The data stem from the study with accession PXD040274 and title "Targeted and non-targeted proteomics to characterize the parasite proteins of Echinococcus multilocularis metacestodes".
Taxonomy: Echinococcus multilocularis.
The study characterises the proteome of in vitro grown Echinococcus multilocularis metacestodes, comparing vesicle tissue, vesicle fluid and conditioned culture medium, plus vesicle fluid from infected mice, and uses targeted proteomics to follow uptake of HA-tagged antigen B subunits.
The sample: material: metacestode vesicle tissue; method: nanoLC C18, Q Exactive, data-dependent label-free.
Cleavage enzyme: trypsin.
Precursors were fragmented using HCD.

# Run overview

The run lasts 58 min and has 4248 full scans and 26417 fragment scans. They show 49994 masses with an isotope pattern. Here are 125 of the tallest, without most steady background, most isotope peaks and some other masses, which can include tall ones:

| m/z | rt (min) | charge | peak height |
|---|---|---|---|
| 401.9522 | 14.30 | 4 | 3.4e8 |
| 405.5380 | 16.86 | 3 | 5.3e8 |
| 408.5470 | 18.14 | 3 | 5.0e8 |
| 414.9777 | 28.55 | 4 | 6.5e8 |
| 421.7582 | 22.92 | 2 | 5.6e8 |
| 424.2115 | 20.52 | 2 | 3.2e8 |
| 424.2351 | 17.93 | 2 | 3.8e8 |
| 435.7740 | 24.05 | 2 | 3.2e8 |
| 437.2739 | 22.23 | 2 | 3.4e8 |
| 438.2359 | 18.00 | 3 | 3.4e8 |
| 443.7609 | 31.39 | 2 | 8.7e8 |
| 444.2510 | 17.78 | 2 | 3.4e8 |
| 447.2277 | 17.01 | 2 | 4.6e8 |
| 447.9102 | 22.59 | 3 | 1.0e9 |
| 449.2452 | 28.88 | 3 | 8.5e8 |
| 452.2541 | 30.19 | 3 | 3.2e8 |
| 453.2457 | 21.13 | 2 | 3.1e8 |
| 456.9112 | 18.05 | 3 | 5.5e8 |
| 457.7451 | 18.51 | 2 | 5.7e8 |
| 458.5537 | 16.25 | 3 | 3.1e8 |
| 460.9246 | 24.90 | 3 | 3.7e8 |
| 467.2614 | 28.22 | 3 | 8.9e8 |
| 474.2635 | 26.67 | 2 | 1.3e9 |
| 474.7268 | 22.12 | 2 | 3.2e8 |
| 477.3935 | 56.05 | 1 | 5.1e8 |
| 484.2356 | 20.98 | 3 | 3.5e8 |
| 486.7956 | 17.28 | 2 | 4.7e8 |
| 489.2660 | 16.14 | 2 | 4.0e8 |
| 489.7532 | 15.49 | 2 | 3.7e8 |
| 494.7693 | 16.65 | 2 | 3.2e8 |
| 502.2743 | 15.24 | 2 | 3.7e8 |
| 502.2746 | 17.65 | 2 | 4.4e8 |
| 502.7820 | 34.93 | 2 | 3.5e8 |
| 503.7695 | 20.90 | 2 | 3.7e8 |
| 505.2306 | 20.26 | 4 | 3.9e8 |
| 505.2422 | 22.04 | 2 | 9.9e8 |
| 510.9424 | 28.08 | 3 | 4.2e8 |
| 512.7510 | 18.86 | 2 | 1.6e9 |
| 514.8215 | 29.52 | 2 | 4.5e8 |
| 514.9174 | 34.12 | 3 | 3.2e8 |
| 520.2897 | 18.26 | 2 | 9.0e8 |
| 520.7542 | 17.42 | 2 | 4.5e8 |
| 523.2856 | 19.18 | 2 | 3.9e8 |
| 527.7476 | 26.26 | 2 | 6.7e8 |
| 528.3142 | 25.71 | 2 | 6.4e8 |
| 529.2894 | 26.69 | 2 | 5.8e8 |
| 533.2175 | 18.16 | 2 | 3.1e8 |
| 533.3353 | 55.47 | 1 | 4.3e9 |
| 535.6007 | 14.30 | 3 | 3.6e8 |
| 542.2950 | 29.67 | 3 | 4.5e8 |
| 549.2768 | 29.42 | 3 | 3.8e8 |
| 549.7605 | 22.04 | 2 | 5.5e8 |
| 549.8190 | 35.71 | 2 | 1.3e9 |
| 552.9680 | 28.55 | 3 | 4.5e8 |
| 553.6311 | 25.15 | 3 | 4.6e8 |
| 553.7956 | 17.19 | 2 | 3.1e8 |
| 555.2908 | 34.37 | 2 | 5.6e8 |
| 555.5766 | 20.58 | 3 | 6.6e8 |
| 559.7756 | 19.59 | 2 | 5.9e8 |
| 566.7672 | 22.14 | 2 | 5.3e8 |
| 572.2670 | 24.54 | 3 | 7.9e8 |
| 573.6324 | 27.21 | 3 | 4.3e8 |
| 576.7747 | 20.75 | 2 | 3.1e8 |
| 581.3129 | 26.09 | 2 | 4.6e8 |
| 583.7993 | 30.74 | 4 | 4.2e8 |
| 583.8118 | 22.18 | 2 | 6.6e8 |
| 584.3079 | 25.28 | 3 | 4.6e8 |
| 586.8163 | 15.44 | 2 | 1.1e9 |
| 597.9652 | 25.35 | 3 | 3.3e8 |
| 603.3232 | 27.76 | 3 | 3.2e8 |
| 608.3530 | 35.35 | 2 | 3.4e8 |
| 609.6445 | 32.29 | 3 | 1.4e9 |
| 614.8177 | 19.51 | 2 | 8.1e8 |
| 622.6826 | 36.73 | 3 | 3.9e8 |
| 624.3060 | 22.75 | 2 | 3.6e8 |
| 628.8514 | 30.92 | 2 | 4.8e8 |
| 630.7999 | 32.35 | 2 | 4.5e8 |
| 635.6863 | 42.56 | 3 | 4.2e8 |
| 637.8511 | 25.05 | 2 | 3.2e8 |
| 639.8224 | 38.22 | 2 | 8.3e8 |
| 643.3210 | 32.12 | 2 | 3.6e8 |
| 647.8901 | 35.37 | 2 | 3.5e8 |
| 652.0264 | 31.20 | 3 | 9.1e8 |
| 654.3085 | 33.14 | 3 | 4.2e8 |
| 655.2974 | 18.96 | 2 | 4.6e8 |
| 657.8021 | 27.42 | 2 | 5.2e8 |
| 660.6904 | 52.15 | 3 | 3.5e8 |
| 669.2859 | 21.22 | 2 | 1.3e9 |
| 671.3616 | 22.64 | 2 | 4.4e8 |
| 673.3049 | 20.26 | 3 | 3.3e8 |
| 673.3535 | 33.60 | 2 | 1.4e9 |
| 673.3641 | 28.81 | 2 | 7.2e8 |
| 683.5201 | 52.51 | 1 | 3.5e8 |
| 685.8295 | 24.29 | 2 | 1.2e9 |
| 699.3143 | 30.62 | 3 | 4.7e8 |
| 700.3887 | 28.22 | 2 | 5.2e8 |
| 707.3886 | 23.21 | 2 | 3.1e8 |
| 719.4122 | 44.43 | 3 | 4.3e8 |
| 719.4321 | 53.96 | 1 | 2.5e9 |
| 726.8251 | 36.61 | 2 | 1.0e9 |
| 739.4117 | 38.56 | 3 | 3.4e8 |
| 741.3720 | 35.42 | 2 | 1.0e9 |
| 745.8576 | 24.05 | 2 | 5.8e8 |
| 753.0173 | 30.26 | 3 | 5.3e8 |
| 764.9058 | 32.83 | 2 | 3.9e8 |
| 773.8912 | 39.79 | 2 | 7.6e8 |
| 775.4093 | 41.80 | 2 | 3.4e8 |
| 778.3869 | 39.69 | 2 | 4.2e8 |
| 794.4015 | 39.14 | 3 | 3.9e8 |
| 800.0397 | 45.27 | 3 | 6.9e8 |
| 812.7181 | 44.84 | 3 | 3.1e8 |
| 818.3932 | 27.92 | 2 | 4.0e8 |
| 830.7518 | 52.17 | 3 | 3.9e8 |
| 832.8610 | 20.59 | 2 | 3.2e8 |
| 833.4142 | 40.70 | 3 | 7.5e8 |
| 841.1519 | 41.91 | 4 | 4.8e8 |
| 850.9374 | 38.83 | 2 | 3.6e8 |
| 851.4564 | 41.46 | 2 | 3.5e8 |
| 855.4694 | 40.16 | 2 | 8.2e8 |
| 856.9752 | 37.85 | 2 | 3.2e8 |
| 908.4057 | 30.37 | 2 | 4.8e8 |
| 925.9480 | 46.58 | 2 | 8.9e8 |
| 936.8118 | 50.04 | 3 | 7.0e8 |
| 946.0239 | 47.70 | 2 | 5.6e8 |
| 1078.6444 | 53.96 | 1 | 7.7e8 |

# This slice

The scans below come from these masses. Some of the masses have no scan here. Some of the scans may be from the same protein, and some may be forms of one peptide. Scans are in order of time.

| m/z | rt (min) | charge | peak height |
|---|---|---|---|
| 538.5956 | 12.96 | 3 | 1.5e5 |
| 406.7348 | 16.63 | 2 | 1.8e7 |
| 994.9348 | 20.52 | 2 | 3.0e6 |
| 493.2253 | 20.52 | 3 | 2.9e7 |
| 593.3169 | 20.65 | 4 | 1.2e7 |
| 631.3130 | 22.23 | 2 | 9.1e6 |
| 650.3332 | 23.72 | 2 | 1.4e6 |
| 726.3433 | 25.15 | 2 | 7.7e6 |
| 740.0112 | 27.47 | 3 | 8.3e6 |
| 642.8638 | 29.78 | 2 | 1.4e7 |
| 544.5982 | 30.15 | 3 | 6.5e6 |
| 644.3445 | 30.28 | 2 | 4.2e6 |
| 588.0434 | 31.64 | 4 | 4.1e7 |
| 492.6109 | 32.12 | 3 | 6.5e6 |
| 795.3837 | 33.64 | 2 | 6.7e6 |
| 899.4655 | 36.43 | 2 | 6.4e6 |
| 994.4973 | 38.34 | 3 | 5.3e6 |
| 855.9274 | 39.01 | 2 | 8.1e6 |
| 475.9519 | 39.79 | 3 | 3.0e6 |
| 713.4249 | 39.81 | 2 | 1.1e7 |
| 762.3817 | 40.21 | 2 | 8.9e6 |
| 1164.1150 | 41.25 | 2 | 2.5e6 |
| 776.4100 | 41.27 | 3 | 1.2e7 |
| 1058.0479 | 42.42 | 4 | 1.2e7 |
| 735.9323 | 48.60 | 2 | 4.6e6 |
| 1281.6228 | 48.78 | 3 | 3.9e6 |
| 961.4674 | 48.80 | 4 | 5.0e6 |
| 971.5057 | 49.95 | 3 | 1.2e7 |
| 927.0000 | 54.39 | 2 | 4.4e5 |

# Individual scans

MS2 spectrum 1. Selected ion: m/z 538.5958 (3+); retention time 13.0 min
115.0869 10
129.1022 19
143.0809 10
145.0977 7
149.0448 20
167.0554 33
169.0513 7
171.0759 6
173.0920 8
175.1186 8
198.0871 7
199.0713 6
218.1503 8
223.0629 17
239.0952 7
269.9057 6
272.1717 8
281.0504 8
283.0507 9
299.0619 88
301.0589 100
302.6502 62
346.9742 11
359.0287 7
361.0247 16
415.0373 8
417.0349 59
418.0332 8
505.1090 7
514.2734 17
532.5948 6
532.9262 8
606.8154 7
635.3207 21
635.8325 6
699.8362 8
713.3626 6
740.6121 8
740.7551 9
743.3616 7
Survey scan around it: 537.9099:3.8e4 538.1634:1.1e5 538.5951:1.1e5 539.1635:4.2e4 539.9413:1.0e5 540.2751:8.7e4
Fragment annotation: 175.1186 = y1+ | 272.1717 = y2+ | 514.2734 = y11++ | 606.8154 = y14++ | 635.3207 = y15++ | 699.8362 = y16++ | 743.3616 = y17++ | 198.0871 = b2-H2O+ | 199.0713 = b2-NH3+ | 532.5948 = precursor-H2O+++ | 532.9262 = precursor-NH3+++
Match: QSEGGGAGGGGGTVNRPR (fairly confident, 90%)
From: Serine:arginine repetitive matrix 1 (EmuJ_000085000, A0A087VXT2)

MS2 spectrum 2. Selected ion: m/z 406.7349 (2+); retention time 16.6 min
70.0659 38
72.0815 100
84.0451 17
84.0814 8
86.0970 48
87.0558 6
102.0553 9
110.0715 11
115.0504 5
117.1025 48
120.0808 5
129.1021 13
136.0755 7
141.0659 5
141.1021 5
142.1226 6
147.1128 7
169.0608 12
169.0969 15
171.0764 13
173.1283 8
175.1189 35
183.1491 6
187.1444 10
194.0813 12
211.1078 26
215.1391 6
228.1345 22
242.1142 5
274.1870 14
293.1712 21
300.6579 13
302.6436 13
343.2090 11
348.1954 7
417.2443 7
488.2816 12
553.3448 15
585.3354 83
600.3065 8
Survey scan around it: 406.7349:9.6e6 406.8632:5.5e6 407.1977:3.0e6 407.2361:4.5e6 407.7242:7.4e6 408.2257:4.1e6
Fragment annotation: 175.1189 = y1+ | 417.2443 = y3+ | 488.2816 = y4+ | 585.3354 = y5+ | 293.1712 = y5++ | 228.1345 = b2+ | 348.1954 = y6-H2O++ | 211.1078 = b2-NH3+ | 141.1021 = int PA-CO | 169.0969 = int PA | 70.0659 = immonium P | 72.0815 = immonium V | 84.0451 = immonium E-H2O | 86.0970 = immonium L/I | 102.0553 = immonium E
Match: VQPALER (confident, 98%)
From: Eukaryotic translation initiation factor 3 (EmuJ_000738200, A0A068Y4X0)

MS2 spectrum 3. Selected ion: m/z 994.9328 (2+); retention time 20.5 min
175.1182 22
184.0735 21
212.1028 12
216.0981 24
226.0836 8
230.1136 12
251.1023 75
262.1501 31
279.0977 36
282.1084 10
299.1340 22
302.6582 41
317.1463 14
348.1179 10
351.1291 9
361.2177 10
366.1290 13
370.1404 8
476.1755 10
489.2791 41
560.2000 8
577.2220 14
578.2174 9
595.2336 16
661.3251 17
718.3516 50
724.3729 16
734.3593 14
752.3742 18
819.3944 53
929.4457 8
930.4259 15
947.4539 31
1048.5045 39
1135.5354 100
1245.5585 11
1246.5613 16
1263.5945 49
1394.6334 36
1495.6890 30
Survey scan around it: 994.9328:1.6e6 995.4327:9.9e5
Fragment annotation: 175.1182 = y1+ | 262.1501 = y2+ | 361.2177 = y3+ | 489.2791 = y4+ | 661.3251 = y6+ | 718.3516 = y7+ | 819.3944 = y8+ | 947.4539 = y9+ | 1048.5045 = y10+ | 1135.5354 = y11+ | 1263.5945 = y12+ | 1394.6334 = y13+ | 1495.6890 = y14+ | 279.0977 = b2+ | 366.1290 = b3+ | 595.2336 = b5+ | 929.4457 = y9-H2O+ | 930.4259 = y9-NH3+ | 1246.5613 = y12-NH3+ | 348.1179 = b3-H2O+ | 476.1755 = b4-H2O+ | 577.2220 = b5-H2O+ | 578.2174 = b5-NH3+ | 251.1023 = a2+ | 212.1028 = int QT-H2O | 216.0981 = int SQ | 230.1136 = int QT | 299.1340 = int SQT-H2O | 317.1463 = int SQT
Match: DYSQTMQSTQTGGDQVSR (confident, 99%)
From: Eukaryotic translation initiation factor 3 (EmuJ_000738200, A0A068Y4X0)

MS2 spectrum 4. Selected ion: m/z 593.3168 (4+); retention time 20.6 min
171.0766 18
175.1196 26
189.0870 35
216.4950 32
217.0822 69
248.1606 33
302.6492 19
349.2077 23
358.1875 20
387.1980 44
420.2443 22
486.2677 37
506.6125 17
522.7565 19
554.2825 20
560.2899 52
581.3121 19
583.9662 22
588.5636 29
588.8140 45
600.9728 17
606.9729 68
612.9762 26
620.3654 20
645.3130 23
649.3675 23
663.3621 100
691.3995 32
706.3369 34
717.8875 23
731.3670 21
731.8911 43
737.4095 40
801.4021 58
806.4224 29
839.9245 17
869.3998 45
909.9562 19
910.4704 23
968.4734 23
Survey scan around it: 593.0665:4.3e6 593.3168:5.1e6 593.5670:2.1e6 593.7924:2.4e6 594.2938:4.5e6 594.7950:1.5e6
Fragment annotation: nothing assigned
Match: no peptide assigned

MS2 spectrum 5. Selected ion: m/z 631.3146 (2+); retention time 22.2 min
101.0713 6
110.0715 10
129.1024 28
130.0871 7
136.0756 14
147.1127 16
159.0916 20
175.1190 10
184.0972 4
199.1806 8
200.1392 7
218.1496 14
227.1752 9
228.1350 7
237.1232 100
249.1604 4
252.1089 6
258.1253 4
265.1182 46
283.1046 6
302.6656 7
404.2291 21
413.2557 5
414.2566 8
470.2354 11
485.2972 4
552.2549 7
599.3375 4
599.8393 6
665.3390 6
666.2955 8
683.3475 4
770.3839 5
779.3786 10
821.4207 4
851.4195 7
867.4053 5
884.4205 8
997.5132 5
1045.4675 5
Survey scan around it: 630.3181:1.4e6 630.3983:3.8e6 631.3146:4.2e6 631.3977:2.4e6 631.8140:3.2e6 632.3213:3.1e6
Fragment annotation: 470.2354 = y4+ | 683.3475 = y7+ | 770.3839 = y8+ | 884.4205 = y9+ | 997.5132 = y10+ | 265.1182 = b2+ | 665.3390 = y7-H2O+ | 237.1232 = a2+ | 200.1392 = int IN-CO | 228.1350 = int IN | 252.1089 = int HN | 110.0715 = immonium H | 136.0756 = immonium Y
Match: TYINSAAAHNLS (fairly confident, 85%)
From: Eukaryotic translation initiation factor 3 (EmuJ_000738200, A0A068Y4X0)

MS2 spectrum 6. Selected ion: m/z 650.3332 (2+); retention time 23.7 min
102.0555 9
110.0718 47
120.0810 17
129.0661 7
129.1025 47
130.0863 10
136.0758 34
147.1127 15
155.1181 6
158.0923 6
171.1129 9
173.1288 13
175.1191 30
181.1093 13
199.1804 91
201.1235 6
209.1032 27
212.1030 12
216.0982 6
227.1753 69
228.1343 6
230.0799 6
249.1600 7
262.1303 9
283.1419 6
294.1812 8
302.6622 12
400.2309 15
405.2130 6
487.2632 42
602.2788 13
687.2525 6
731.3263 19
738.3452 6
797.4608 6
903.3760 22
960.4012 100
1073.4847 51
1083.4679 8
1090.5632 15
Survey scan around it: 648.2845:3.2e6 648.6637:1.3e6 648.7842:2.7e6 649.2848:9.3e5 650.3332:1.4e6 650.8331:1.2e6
Fragment annotation: 175.1191 = y1+ | 400.2309 = y4+ | 487.2632 = y5+ | 731.3263 = y7+ | 903.3760 = y9+ | 960.4012 = y10+ | 1073.4847 = y11+ | 227.1753 = b2+ | 158.0923 = y1-NH3+ | 199.1804 = a2+ | 129.0661 = int AG | 171.1129 = int IG | 228.1343 = int IGG | 102.0555 = immonium E
Match: ILIGGDEDSPAGR (confident, 99%)
From: UDP-glucose 6-dehydrogenase (EmuJ_001002900, A0A068YJ66)

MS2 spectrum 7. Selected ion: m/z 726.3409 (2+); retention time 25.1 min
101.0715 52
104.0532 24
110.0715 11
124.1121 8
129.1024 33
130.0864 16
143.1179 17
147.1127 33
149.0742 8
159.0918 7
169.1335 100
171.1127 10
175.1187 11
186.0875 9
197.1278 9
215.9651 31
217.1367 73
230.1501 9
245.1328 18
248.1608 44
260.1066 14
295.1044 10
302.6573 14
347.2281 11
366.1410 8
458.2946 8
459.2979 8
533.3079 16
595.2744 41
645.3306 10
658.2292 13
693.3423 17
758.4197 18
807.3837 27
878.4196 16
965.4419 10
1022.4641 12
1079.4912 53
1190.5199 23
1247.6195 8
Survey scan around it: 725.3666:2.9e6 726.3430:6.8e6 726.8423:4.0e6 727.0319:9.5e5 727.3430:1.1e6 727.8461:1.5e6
Fragment annotation: 147.1127 = y1+ | 248.1608 = y2+ | 347.2281 = y3+ | 533.3079 = y4+ | 693.3423 = y5+ | 807.3837 = y6+ | 878.4196 = y7+ | 965.4419 = y8+ | 1022.4641 = y9+ | 1079.4912 = y10+ | 245.1328 = b2+ | 129.1024 = y1-H2O+ | 130.0864 = y1-NH3+ | 230.1501 = y2-H2O+ | 1190.5199 = y11-NH3+ | 595.2744 = y11-H2O++ | 217.1367 = a2+ | 186.0875 = int QG | 260.1066 = int MQ | 101.0715 = immonium Q | 104.0532 = immonium M | 159.0918 = immonium W
Match: LMQGGSANC[Carbamidomethyl]WVTK (confident, 99%)
From: Actin protein 2 B (EmuJ_000801400, A0A068YDY9)

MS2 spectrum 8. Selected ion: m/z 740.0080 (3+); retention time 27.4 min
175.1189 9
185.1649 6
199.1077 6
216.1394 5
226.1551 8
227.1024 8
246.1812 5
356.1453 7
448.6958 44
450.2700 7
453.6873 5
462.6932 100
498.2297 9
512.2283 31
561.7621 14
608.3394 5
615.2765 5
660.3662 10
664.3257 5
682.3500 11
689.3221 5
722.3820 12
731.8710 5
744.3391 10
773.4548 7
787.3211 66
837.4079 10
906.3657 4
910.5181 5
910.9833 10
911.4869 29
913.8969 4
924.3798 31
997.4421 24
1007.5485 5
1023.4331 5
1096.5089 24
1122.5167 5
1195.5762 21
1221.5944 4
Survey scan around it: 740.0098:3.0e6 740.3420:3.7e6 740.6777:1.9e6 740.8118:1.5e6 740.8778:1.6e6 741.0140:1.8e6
Fragment annotation: 246.1812 = y2+ | 450.2700 = y4+ | 608.3394 = y6+ | 722.3820 = y7+ | 837.4079 = y8+ | 997.4421 = y9+ | 1096.5089 = y10+ | 1195.5762 = y11+ | 615.2765 = b5+ | 787.3211 = b7+ | 924.3798 = b8+ | 462.6932 = b8++ | 512.2283 = b9++ | 1122.5167 = b10+ | 561.7621 = b10++ | 1221.5944 = b11+ | 906.3657 = b8-H2O+ | 453.6873 = b8-H2O++
Match: [Acetyl]-SVDRDGDHVVVC[Carbamidomethyl]DNGTGFVK (confident, 99%)
From: Actin protein 2 B (EmuJ_000801400, A0A068YDY9)

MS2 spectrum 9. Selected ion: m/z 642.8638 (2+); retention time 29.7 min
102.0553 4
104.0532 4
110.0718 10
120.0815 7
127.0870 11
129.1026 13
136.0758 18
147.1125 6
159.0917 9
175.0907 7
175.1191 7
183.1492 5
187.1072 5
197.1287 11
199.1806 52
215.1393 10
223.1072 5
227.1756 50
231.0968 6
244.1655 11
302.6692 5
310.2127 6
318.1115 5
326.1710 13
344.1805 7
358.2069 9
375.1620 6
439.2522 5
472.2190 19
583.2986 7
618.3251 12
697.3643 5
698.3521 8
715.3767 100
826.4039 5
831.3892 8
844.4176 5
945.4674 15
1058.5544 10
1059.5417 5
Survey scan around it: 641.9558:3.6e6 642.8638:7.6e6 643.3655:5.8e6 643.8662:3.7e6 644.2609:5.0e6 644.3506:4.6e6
Fragment annotation: 147.1125 = y1+ | 244.1655 = y2+ | 358.2069 = y3+ | 618.3251 = y5+ | 715.3767 = y6+ | 844.4176 = y7+ | 945.4674 = y8+ | 1058.5544 = y9+ | 227.1756 = b2+ | 129.1026 = y1-H2O+ | 698.3521 = y6-NH3+ | 826.4039 = y7-H2O+ | 199.1806 = a2+ | 197.1287 = int LT-H2O | 215.1393 = int LT | 231.0968 = int TE | 326.1710 = int LTE-H2O | 344.1805 = int LTE | 472.2190 = int PPYN | 102.0553 = immonium E | 136.0758 = immonium Y
Match: ILLTEPPYNPK (confident, 99%)
From: Actin protein 2 B (EmuJ_000801400, A0A068YDY9)

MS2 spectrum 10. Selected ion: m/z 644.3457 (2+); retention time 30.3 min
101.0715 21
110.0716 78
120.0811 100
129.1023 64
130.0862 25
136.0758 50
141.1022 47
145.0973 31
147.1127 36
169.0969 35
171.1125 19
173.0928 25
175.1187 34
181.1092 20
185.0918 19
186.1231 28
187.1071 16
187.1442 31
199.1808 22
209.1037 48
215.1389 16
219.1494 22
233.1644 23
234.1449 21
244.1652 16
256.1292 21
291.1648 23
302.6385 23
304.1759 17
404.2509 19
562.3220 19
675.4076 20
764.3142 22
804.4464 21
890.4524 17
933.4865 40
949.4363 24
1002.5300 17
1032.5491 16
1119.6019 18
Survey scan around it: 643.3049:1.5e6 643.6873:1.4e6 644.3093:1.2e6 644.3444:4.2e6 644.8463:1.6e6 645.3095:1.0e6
Fragment annotation: 147.1127 = y1+ | 234.1449 = y2+ | 291.1648 = y3+ | 404.2509 = y4+ | 562.3220 = y6+ | 675.4076 = y7+ | 804.4464 = y8+ | 933.4865 = y9+ | 1032.5491 = y10+ | 1119.6019 = y11+ | 169.0969 = b2+ | 256.1292 = b3+ | 129.1023 = y1-H2O+ | 130.0862 = y1-NH3+ | 141.1022 = a2+
Match: APSVEELSALGSK (confident, 99%)
From: Eukaryotic translation initiation factor 3 (EmuJ_000738200, A0A068Y4X0)

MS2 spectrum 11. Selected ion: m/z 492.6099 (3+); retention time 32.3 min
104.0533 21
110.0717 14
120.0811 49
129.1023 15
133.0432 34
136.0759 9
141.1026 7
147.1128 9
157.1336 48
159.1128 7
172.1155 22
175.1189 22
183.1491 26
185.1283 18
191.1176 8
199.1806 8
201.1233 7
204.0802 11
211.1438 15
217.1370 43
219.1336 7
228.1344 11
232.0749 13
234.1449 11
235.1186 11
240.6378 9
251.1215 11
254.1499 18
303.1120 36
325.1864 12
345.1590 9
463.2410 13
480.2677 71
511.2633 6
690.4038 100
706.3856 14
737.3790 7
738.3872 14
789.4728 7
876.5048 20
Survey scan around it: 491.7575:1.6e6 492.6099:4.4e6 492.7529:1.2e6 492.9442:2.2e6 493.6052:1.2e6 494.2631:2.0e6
Fragment annotation: 175.1189 = y1+ | 480.2677 = y4+ | 240.6378 = y4++ | 690.4038 = y6+ | 789.4728 = y7+ | 876.5048 = y8+ | 185.1283 = b2+ | 345.1590 = b3+ | 463.2410 = y4-NH3+ | 157.1336 = a2+ | 183.1491 = int PL-CO | 201.1233 = int LS | 204.0802 = int C[Carbamidomethyl]A-CO | 211.1438 = int PL | 232.0749 = int C[Carbamidomethyl]A | 235.1186 = int PH | 303.1120 = int C[Carbamidomethyl]AA | 110.0717 = immonium H | 133.0432 = immonium C(cam)
Match: ALC[Carbamidomethyl]AALSVPLPHAR (confident, 99%)
From: Eukaryotic translation initiation factor 3 (EmuJ_000738200, A0A068Y4X0)

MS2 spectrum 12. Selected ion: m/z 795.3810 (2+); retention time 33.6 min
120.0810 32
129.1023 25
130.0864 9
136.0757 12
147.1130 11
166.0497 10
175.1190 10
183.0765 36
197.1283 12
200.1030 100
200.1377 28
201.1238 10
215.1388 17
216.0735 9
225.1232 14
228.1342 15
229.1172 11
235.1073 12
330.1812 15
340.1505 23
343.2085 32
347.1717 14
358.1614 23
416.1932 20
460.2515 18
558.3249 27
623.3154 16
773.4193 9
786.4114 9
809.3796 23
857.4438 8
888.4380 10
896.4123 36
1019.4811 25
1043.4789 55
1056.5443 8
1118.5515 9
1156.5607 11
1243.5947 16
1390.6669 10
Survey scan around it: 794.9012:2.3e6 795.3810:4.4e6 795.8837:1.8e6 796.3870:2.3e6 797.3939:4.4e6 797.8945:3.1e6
Fragment annotation: 147.1130 = y1+ | 460.2515 = y4+ | 623.3154 = y5+ | 809.3796 = y7+ | 896.4123 = y8+ | 1043.4789 = y9+ | 1156.5607 = y10+ | 1243.5947 = y11+ | 1390.6669 = y12+ | 200.1030 = b2+ | 347.1717 = b3+ | 129.1023 = y1-H2O+ | 130.0864 = y1-NH3+ | 200.1377 = y2-H2O+ | 201.1238 = y2-NH3+ | 183.0765 = b2-NH3+ | 416.1932 = b4-H2O+ | 235.1073 = int FS | 120.0810 = immonium F | 136.0757 = immonium Y
Match: AQFSIFSGEYNQAK (confident, 99%)
From: Eukaryotic translation initiation factor 3 (EmuJ_000738200, A0A068Y4X0)

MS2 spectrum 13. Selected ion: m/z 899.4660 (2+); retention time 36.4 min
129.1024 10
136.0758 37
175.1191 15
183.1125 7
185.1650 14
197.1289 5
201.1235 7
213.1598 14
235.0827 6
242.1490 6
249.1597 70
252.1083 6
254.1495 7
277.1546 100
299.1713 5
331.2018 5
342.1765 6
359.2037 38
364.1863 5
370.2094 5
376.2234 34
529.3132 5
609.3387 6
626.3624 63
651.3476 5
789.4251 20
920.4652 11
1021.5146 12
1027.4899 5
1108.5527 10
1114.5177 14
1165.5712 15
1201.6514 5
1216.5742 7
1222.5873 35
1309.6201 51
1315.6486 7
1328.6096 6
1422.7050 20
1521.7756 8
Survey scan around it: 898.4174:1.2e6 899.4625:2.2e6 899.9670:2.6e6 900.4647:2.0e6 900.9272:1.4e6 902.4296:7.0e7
Fragment annotation: 175.1191 = y1+ | 359.2037 = y3+ | 529.3132 = y5+ | 626.3624 = y6+ | 789.4251 = y7+ | 920.4652 = y8+ | 1021.5146 = y9+ | 1108.5527 = y10+ | 1165.5712 = y11+ | 1222.5873 = y12+ | 1309.6201 = y13+ | 1422.7050 = y14+ | 1521.7756 = y15+ | 277.1546 = b2+ | 376.2234 = b3+ | 342.1765 = y3-NH3+ | 609.3387 = y6-NH3+ | 249.1597 = a2+ | 183.1125 = int LS-H2O | 185.1650 = int IV-CO | 201.1235 = int LS | 213.1598 = int IV | 136.0758 = immonium Y
Match: YIVLSGGSTMYPGLPSR (confident, 99%)
From: Actin protein 2 B (EmuJ_000801400, A0A068YDY9)

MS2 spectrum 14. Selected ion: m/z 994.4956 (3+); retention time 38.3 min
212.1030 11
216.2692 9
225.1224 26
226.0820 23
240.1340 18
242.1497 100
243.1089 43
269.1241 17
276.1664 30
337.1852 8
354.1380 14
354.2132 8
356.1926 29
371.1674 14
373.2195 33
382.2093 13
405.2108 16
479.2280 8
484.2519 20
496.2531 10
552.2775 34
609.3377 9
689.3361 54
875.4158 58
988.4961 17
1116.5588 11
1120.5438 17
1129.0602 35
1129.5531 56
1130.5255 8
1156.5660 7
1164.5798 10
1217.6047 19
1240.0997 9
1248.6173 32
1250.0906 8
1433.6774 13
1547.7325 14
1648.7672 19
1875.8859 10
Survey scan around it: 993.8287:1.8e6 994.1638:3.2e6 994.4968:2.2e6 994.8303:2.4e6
Fragment annotation: 276.1664 = y2+ | 405.2108 = y3+ | 552.2775 = y4+ | 689.3361 = y5+ | 875.4158 = y6+ | 988.4961 = y7+ | 1116.5588 = y8+ | 1217.6047 = y9+ | 1433.6774 = y11+ | 1547.7325 = y12+ | 1648.7672 = y13+ | 1875.8859 = y15+ | 1129.0602 = y19++ | 1164.5798 = y20++ | 1248.6173 = y22++ | 242.1497 = b2+ | 356.1926 = b3+ | 484.2519 = b4+ | 1120.5438 = y19-NH3++ | 1240.0997 = y22-NH3++ | 225.1224 = b2-NH3+ | 212.1030 = int PN | 240.1340 = int PAA | 243.1089 = int QN | 269.1241 = int PNG | 337.1852 = int PAAP | 371.1674 = int QNQ | 382.2093 = int PNGI | 496.2531 = int PNGIN | 609.3377 = int PNGINL | 1129.5531 = y19++ isotope
Match: IQNQPAAPNGINLTNSETQIWHFETR selected as M+2 (confident, 99%)
From: Eukaryotic translation initiation factor 3 (EmuJ_000738200, A0A068Y4X0)

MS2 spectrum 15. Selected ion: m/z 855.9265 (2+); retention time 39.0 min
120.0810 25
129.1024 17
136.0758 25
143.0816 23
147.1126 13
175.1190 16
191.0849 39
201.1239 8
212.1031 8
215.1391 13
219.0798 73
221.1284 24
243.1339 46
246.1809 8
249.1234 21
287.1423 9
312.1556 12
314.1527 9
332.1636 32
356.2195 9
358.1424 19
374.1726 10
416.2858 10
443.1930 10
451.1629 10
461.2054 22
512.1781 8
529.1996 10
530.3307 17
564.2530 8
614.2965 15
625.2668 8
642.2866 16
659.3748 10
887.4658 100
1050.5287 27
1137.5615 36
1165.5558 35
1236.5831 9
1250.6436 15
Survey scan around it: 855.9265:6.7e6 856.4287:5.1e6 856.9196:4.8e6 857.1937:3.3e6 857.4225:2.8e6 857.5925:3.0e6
Fragment annotation: 147.1126 = y1+ | 246.1809 = y2+ | 416.2858 = y4+ | 530.3307 = y5+ | 659.3748 = y6+ | 887.4658 = y8+ | 1050.5287 = y9+ | 1137.5615 = y10+ | 1250.6436 = y11+ | 219.0798 = b2+ | 332.1636 = b3+ | 461.2054 = b4+ | 129.1024 = y1-H2O+ | 314.1527 = b3-H2O+ | 443.1930 = b4-H2O+ | 191.0849 = a2+ | 201.1239 = int LS | 215.1391 = int LE-CO | 243.1339 = int LE | 356.2195 = int LEL | 358.1424 = int PME | 374.1726 = int MLE | 642.2866 = int PMENGI | 136.0758 = immonium Y
Match: SMLELSYPMENGIVK (confident, 99%)
From: Actin protein 2 B (EmuJ_000801400, A0A068YDY9)

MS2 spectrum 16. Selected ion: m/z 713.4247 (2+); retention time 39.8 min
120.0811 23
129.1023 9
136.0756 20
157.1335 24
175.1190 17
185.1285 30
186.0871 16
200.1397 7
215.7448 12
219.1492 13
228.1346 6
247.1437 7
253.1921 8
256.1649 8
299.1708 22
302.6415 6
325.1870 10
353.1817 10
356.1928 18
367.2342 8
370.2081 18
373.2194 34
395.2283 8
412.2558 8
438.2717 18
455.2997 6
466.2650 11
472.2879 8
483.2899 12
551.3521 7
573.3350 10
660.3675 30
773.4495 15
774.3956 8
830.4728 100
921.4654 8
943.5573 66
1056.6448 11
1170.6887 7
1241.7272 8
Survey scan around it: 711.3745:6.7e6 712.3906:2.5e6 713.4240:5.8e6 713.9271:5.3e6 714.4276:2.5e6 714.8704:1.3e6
Fragment annotation: 175.1190 = y1+ | 373.2194 = y3+ | 472.2879 = y4+ | 573.3350 = y5+ | 660.3675 = y6+ | 773.4495 = y7+ | 830.4728 = y8+ | 943.5573 = y9+ | 1056.6448 = y10+ | 1170.6887 = y11+ | 1241.7272 = y12+ | 185.1285 = b2+ | 256.1649 = b3+ | 370.2081 = b4+ | 483.2899 = b5+ | 356.1928 = y3-NH3+ | 353.1817 = b4-NH3+ | 466.2650 = b5-NH3+ | 157.1335 = a2+ | 455.2997 = a5+ | 186.0871 = int AN | 200.1397 = int NL-CO | 228.1346 = int NL | 299.1708 = int LAN | 412.2558 = int LANL
Match: ALANLLGLSTVPTR (confident, 99%)
From: Eukaryotic translation initiation factor 3 (EmuJ_000738200, A0A068Y4X0)

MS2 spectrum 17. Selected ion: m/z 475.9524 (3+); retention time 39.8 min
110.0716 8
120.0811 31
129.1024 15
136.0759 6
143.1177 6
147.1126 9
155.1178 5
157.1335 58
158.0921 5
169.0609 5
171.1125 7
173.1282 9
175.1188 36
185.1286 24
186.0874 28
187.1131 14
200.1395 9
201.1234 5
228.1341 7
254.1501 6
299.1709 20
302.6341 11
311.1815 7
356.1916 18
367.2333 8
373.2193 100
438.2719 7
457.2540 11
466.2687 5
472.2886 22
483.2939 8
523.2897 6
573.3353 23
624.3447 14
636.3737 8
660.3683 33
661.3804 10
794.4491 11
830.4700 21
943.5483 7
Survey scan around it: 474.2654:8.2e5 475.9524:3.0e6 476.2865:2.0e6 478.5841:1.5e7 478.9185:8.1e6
Same neutral mass as scan 16, at another charge and at about the same time. Recurring here: that scan's b5+, y1+, y3+, y4+, y5+, y6+, y8+ and y9+.
Fragment annotation: 175.1188 = y1+ | 373.2193 = y3+ | 187.1131 = y3++ | 472.2886 = y4+ | 573.3353 = y5+ | 660.3683 = y6+ | 830.4700 = y8+ | 943.5483 = y9+ | 185.1286 = b2+ | 483.2939 = b5+ | 158.0921 = y1-NH3+ | 356.1916 = y3-NH3+ | 228.1341 = y4-NH3++ | 466.2687 = b5-NH3+ | 636.3737 = b7-NH3+ | 157.1335 = a2+ | 143.1177 = int LG-CO | 171.1125 = int LG | 173.1282 = int LS-CO | 186.0874 = int AN | 201.1234 = int LS | 299.1709 = int LAN
Match: ALANLLGLSTVPTR (confident, 99%)
From: Eukaryotic translation initiation factor 3 (EmuJ_000738200, A0A068Y4X0)

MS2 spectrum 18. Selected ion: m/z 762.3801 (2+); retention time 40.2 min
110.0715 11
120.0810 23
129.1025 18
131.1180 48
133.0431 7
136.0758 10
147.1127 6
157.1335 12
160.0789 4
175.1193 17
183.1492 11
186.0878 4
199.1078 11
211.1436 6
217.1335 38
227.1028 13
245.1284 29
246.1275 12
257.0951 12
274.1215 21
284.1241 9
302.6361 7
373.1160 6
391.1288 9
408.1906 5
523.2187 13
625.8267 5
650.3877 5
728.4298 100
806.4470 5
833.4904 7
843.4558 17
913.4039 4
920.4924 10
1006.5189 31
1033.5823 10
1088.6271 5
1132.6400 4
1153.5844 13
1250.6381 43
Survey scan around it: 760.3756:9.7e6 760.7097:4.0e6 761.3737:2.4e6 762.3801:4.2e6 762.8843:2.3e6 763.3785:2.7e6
Fragment annotation: 175.1193 = y1+ | 728.4298 = y6+ | 843.4558 = y7+ | 1006.5189 = y8+ | 1153.5844 = y9+ | 1250.6381 = y10+ | 625.8267 = y10++ | 274.1215 = b2+ | 246.1275 = a2+ | 183.1492 = int PL-CO | 211.1436 = int PL | 217.1335 = int PF-CO | 245.1284 = int PF | 408.1906 = int PFY | 523.2187 = int PFYD | 120.0810 = immonium F | 133.0431 = immonium C(cam) | 136.0758 = immonium Y
Match: LC[Carbamidomethyl]PFYDPLTLER (confident, 99%)
From: Eukaryotic translation initiation factor 3 (EmuJ_000738200, A0A068Y4X0)

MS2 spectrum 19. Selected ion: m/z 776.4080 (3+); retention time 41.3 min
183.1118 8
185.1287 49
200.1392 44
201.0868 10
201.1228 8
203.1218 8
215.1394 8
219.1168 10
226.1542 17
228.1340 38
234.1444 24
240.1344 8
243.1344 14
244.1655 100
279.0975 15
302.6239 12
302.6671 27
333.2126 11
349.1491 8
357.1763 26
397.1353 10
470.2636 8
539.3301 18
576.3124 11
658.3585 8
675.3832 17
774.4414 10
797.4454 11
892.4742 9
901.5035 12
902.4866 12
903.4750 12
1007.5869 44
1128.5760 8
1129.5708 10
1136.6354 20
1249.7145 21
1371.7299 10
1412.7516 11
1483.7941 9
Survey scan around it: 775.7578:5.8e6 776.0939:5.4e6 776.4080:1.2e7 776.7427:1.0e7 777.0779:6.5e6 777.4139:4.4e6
Fragment annotation: 234.1444 = y2+ | 333.2126 = y3+ | 797.4454 = y7+ | 1007.5869 = y9+ | 1136.6354 = y10+ | 1249.7145 = y11+ | 1412.7516 = y12+ | 1483.7941 = y13+ | 185.1287 = b2+ | 349.1491 = int NAY | 576.3124 = int PLHEV | 675.3832 = int PLHEVV
Match: IAEDSTLNAYLEPLHEVVVSK (fairly confident, 90%)
From: Eukaryotic translation initiation factor 3 (EmuJ_000738200, A0A068Y4X0)

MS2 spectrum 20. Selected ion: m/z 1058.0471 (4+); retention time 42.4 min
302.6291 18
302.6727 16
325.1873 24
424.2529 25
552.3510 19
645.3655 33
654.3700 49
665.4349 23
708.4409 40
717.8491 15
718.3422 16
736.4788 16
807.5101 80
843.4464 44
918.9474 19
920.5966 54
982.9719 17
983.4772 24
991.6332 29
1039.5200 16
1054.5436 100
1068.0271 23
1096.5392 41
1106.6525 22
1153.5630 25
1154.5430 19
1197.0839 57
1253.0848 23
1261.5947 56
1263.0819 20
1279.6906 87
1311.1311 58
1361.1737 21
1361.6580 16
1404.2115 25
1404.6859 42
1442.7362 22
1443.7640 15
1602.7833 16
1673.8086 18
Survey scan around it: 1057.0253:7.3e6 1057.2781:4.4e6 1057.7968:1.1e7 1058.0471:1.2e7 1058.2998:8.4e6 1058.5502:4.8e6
Fragment annotation: nothing assigned
Match: unassigned

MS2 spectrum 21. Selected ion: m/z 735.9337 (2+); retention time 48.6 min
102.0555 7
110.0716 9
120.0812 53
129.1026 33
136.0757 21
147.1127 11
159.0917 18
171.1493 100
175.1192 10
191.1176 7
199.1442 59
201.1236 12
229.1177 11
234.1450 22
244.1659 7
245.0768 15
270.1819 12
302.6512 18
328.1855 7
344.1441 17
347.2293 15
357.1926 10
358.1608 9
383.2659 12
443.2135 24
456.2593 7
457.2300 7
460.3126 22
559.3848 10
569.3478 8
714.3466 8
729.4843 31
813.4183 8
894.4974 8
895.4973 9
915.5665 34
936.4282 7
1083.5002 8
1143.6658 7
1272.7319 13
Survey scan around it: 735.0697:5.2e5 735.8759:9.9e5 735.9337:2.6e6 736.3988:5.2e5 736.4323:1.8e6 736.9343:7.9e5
Fragment annotation: 147.1127 = y1+ | 234.1450 = y2+ | 347.2293 = y3+ | 460.3126 = y4+ | 559.3848 = y5+ | 729.4843 = y7+ | 915.5665 = y8+ | 199.1442 = b2+ | 328.1855 = b3+ | 443.2135 = b4+ | 129.1026 = y1-H2O+ | 171.1493 = a2+ | 201.1236 = int LS | 229.1177 = int VE | 245.0768 = int ED | 270.1819 = int GLV | 344.1441 = int VED | 357.1926 = int IWG | 358.1608 = int EDI | 383.2659 = int GLVL | 456.2593 = int WGLV | 457.2300 = int VEDI | 102.0555 = immonium E | 159.0917 = immonium W
Match: VVEDIWGLVLLSK (confident, 99%)
From: Eukaryotic translation initiation factor 3 (EmuJ_000738200, A0A068Y4X0)

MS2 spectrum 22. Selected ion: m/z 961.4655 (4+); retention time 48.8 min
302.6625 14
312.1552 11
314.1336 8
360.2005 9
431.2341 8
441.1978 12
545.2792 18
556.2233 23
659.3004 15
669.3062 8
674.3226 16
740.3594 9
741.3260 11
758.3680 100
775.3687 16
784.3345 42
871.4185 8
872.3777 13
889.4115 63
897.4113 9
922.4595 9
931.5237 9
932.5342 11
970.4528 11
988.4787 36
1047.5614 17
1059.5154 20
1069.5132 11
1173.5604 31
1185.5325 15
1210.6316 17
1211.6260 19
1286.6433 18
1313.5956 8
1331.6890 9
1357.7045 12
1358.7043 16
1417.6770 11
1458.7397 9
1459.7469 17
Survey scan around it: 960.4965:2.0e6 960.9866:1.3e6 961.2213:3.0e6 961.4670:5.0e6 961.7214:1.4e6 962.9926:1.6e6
Fragment annotation: 360.2005 = y3+ | 431.2341 = y4+ | 545.2792 = y5+ | 674.3226 = y6+ | 775.3687 = y7+ | 889.4115 = y8+ | 988.4787 = y9+ | 1059.5154 = y10+ | 1173.5604 = y11+ | 1286.6433 = y12+ | 1417.6770 = y13+ | 922.4595 = y17++ | 659.3004 = b6+ | 758.3680 = b7+ | 970.4528 = b9+ | 1069.5132 = b10+ | 1313.5956 = b12+ | 872.3777 = y8-NH3+ | 740.3594 = b7-H2O+ | 312.1552 = int VPD | 314.1336 = int PES | 441.1978 = int PDVE | 556.2233 = int PDVED | 669.3062 = int PDVEDL
Match: KQSEDAVPDVEDLDILETPESLMLNAVNTENAQGR selected as M+2 (confident, 99%)
From: Eukaryotic translation initiation factor 3 (EmuJ_000738200, A0A068Y4X0)

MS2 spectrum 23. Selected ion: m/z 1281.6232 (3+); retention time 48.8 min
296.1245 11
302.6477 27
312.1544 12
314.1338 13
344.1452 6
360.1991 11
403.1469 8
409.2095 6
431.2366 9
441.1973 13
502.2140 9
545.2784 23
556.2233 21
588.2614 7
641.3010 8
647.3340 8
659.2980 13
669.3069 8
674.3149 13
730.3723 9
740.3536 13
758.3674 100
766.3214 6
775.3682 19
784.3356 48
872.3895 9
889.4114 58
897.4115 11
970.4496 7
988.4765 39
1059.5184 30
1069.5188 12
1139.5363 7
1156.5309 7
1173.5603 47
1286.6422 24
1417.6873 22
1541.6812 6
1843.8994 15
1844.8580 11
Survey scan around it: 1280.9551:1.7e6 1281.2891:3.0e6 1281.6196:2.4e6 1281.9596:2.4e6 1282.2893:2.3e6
Fragment annotation: 360.1991 = y3+ | 431.2366 = y4+ | 545.2784 = y5+ | 674.3149 = y6+ | 775.3682 = y7+ | 889.4114 = y8+ | 988.4765 = y9+ | 1059.5184 = y10+ | 1173.5603 = y11+ | 1286.6422 = y12+ | 1417.6873 = y13+ | 1843.8994 = y17+ | 588.2614 = b5+ | 659.2980 = b6+ | 758.3674 = b7+ | 970.4496 = b9+ | 1069.5188 = b10+ | 1541.6812 = b14+ | 872.3895 = y8-NH3+ | 1156.5309 = y11-NH3+ | 740.3536 = b7-H2O+ | 730.3723 = a7+ | 296.1245 = int PES-H2O | 312.1544 = int VPD | 314.1338 = int PES | 344.1452 = int DVE | 403.1469 = int SEDA | 441.1973 = int PDVE | 556.2233 = int PDVED | 669.3069 = int PDVEDL
Match: KQSEDAVPDVEDLDILETPESLMLNAVNTENAQGR selected as M+2 (confident, 99%)
From: Eukaryotic translation initiation factor 3 (EmuJ_000738200, A0A068Y4X0)

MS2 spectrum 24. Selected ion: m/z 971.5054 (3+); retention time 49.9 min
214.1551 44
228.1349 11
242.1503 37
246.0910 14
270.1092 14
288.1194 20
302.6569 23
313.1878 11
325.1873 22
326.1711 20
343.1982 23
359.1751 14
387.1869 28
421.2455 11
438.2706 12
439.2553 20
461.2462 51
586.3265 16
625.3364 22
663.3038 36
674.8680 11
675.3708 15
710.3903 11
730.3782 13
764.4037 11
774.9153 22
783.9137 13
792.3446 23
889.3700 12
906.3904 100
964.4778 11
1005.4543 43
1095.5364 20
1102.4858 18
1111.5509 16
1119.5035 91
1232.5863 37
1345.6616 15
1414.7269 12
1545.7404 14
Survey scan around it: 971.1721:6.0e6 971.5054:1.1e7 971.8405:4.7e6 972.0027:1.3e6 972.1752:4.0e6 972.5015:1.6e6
Fragment annotation: 461.2462 = y4+ | 663.3038 = y6+ | 792.3446 = y7+ | 906.3904 = y8+ | 1005.4543 = y9+ | 1119.5035 = y10+ | 1232.5863 = y11+ | 1345.6616 = y12+ | 1545.7404 = y14+ | 242.1503 = b2+ | 343.1982 = b3+ | 783.9137 = b14++ | 889.3700 = y8-NH3+ | 1102.4858 = y10-NH3+ | 325.1873 = b3-H2O+ | 326.1711 = b3-NH3+ | 438.2706 = b4-H2O+ | 439.2553 = b4-NH3+ | 586.3265 = b5-NH3+ | 625.3364 = b11-H2O++ | 674.8680 = b12-H2O++ | 675.3708 = b12-NH3++ | 710.3903 = b13-H2O++ | 774.9153 = b14-H2O++ | 214.1551 = a2+ | 228.1349 = int QV
Match: QLTLFAQSLHQVAELLNVNESDSQAR selected as M+1 (fairly confident, 90%)
From: Eukaryotic translation initiation factor 3 (EmuJ_000738200, A0A068Y4X0)

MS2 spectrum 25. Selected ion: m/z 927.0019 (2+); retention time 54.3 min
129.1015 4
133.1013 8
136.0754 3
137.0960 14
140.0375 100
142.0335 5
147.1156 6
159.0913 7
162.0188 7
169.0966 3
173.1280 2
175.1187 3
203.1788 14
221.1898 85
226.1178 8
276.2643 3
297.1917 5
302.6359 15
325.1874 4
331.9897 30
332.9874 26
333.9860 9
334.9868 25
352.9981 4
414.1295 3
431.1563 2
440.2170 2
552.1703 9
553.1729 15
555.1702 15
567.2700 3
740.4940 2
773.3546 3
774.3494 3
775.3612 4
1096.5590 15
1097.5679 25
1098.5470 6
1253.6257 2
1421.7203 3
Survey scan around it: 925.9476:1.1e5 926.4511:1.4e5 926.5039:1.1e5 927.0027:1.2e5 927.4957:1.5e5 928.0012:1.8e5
Fragment annotation: nothing assigned
Match: no reliable match

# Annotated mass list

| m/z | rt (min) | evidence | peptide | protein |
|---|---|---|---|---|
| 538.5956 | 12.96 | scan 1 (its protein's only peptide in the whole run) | QSEGGGAGGGGGTVNRPR | Serine:arginine repetitive matrix 1 (A0A087VXT2) (rests on one peptide) |
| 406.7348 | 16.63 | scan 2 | VQPALER | Eukaryotic translation initiation factor 3 (A0A068Y4X0) |
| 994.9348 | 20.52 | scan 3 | DYSQTMQSTQTGGDQVSR | Eukaryotic translation initiation factor 3 (A0A068Y4X0) |
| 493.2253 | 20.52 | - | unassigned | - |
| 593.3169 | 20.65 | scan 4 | unassigned | - |
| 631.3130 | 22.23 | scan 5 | TYINSAAAHNLS | Eukaryotic translation initiation factor 3 (A0A068Y4X0) |
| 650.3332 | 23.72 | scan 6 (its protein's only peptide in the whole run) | ILIGGDEDSPAGR | UDP-glucose 6-dehydrogenase (A0A068YJ66) (rests on one peptide) |
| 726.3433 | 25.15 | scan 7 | LMQGGSANC[Carbamidomethyl]WVTK | Actin protein 2 B (A0A068YDY9) |
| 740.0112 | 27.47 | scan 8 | [Acetyl]-SVDRDGDHVVVC[Carbamidomethyl]DNGTGFVK | Actin protein 2 B (A0A068YDY9) |
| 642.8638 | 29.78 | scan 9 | ILLTEPPYNPK | Actin protein 2 B (A0A068YDY9) |
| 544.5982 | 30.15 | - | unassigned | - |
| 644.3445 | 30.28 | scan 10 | APSVEELSALGSK | Eukaryotic translation initiation factor 3 (A0A068Y4X0) |
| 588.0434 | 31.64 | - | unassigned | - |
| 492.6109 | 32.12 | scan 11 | ALC[Carbamidomethyl]AALSVPLPHAR | Eukaryotic translation initiation factor 3 (A0A068Y4X0) |
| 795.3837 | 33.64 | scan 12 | AQFSIFSGEYNQAK | Eukaryotic translation initiation factor 3 (A0A068Y4X0) |
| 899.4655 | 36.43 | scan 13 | YIVLSGGSTMYPGLPSR | Actin protein 2 B (A0A068YDY9) |
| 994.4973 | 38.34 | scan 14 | IQNQPAAPNGINLTNSETQIWHFETR selected as M+2 | Eukaryotic translation initiation factor 3 (A0A068Y4X0) |
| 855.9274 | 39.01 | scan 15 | SMLELSYPMENGIVK | Actin protein 2 B (A0A068YDY9) |
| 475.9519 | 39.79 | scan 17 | ALANLLGLSTVPTR | Eukaryotic translation initiation factor 3 (A0A068Y4X0) |
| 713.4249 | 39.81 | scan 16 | ALANLLGLSTVPTR | Eukaryotic translation initiation factor 3 (A0A068Y4X0) |
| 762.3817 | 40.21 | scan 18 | LC[Carbamidomethyl]PFYDPLTLER | Eukaryotic translation initiation factor 3 (A0A068Y4X0) |
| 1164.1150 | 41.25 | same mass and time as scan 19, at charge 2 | IAEDSTLNAYLEPLHEVVVSK | Eukaryotic translation initiation factor 3 (A0A068Y4X0) |
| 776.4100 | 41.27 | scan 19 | IAEDSTLNAYLEPLHEVVVSK | Eukaryotic translation initiation factor 3 (A0A068Y4X0) |
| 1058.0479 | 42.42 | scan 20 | unassigned | - |
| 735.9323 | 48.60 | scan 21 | VVEDIWGLVLLSK | Eukaryotic translation initiation factor 3 (A0A068Y4X0) |
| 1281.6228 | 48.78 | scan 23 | KQSEDAVPDVEDLDILETPESLMLNAVNTENAQGR selected as M+2 | Eukaryotic translation initiation factor 3 (A0A068Y4X0) |
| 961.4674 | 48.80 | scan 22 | KQSEDAVPDVEDLDILETPESLMLNAVNTENAQGR selected as M+2 | Eukaryotic translation initiation factor 3 (A0A068Y4X0) |
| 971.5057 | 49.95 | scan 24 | QLTLFAQSLHQVAELLNVNESDSQAR selected as M+1 | Eukaryotic translation initiation factor 3 (A0A068Y4X0) |
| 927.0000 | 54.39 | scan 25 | unassigned | - |

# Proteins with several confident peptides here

- Scans 2, 3, 5, 10, 11, 12, 14, 16, 17, 18, 19, 21, 22, 23 and 24: 13 peptides of Eukaryotic translation initiation factor 3 (EmuJ_000738200, A0A068Y4X0). These scans cover residues 133-167, 235-260, 279-291, 336-376, 379-392, 432-459, 479-490, 526-569 and 664-675 of its 1015 residues.
- Scans 7, 8, 9, 13 and 15: 5 peptides of Actin protein 2 B (EmuJ_000801400, A0A068YDY9). These scans cover residues 2-21, 68-82, 109-119, 302-318 and 366-378 of its 396 residues.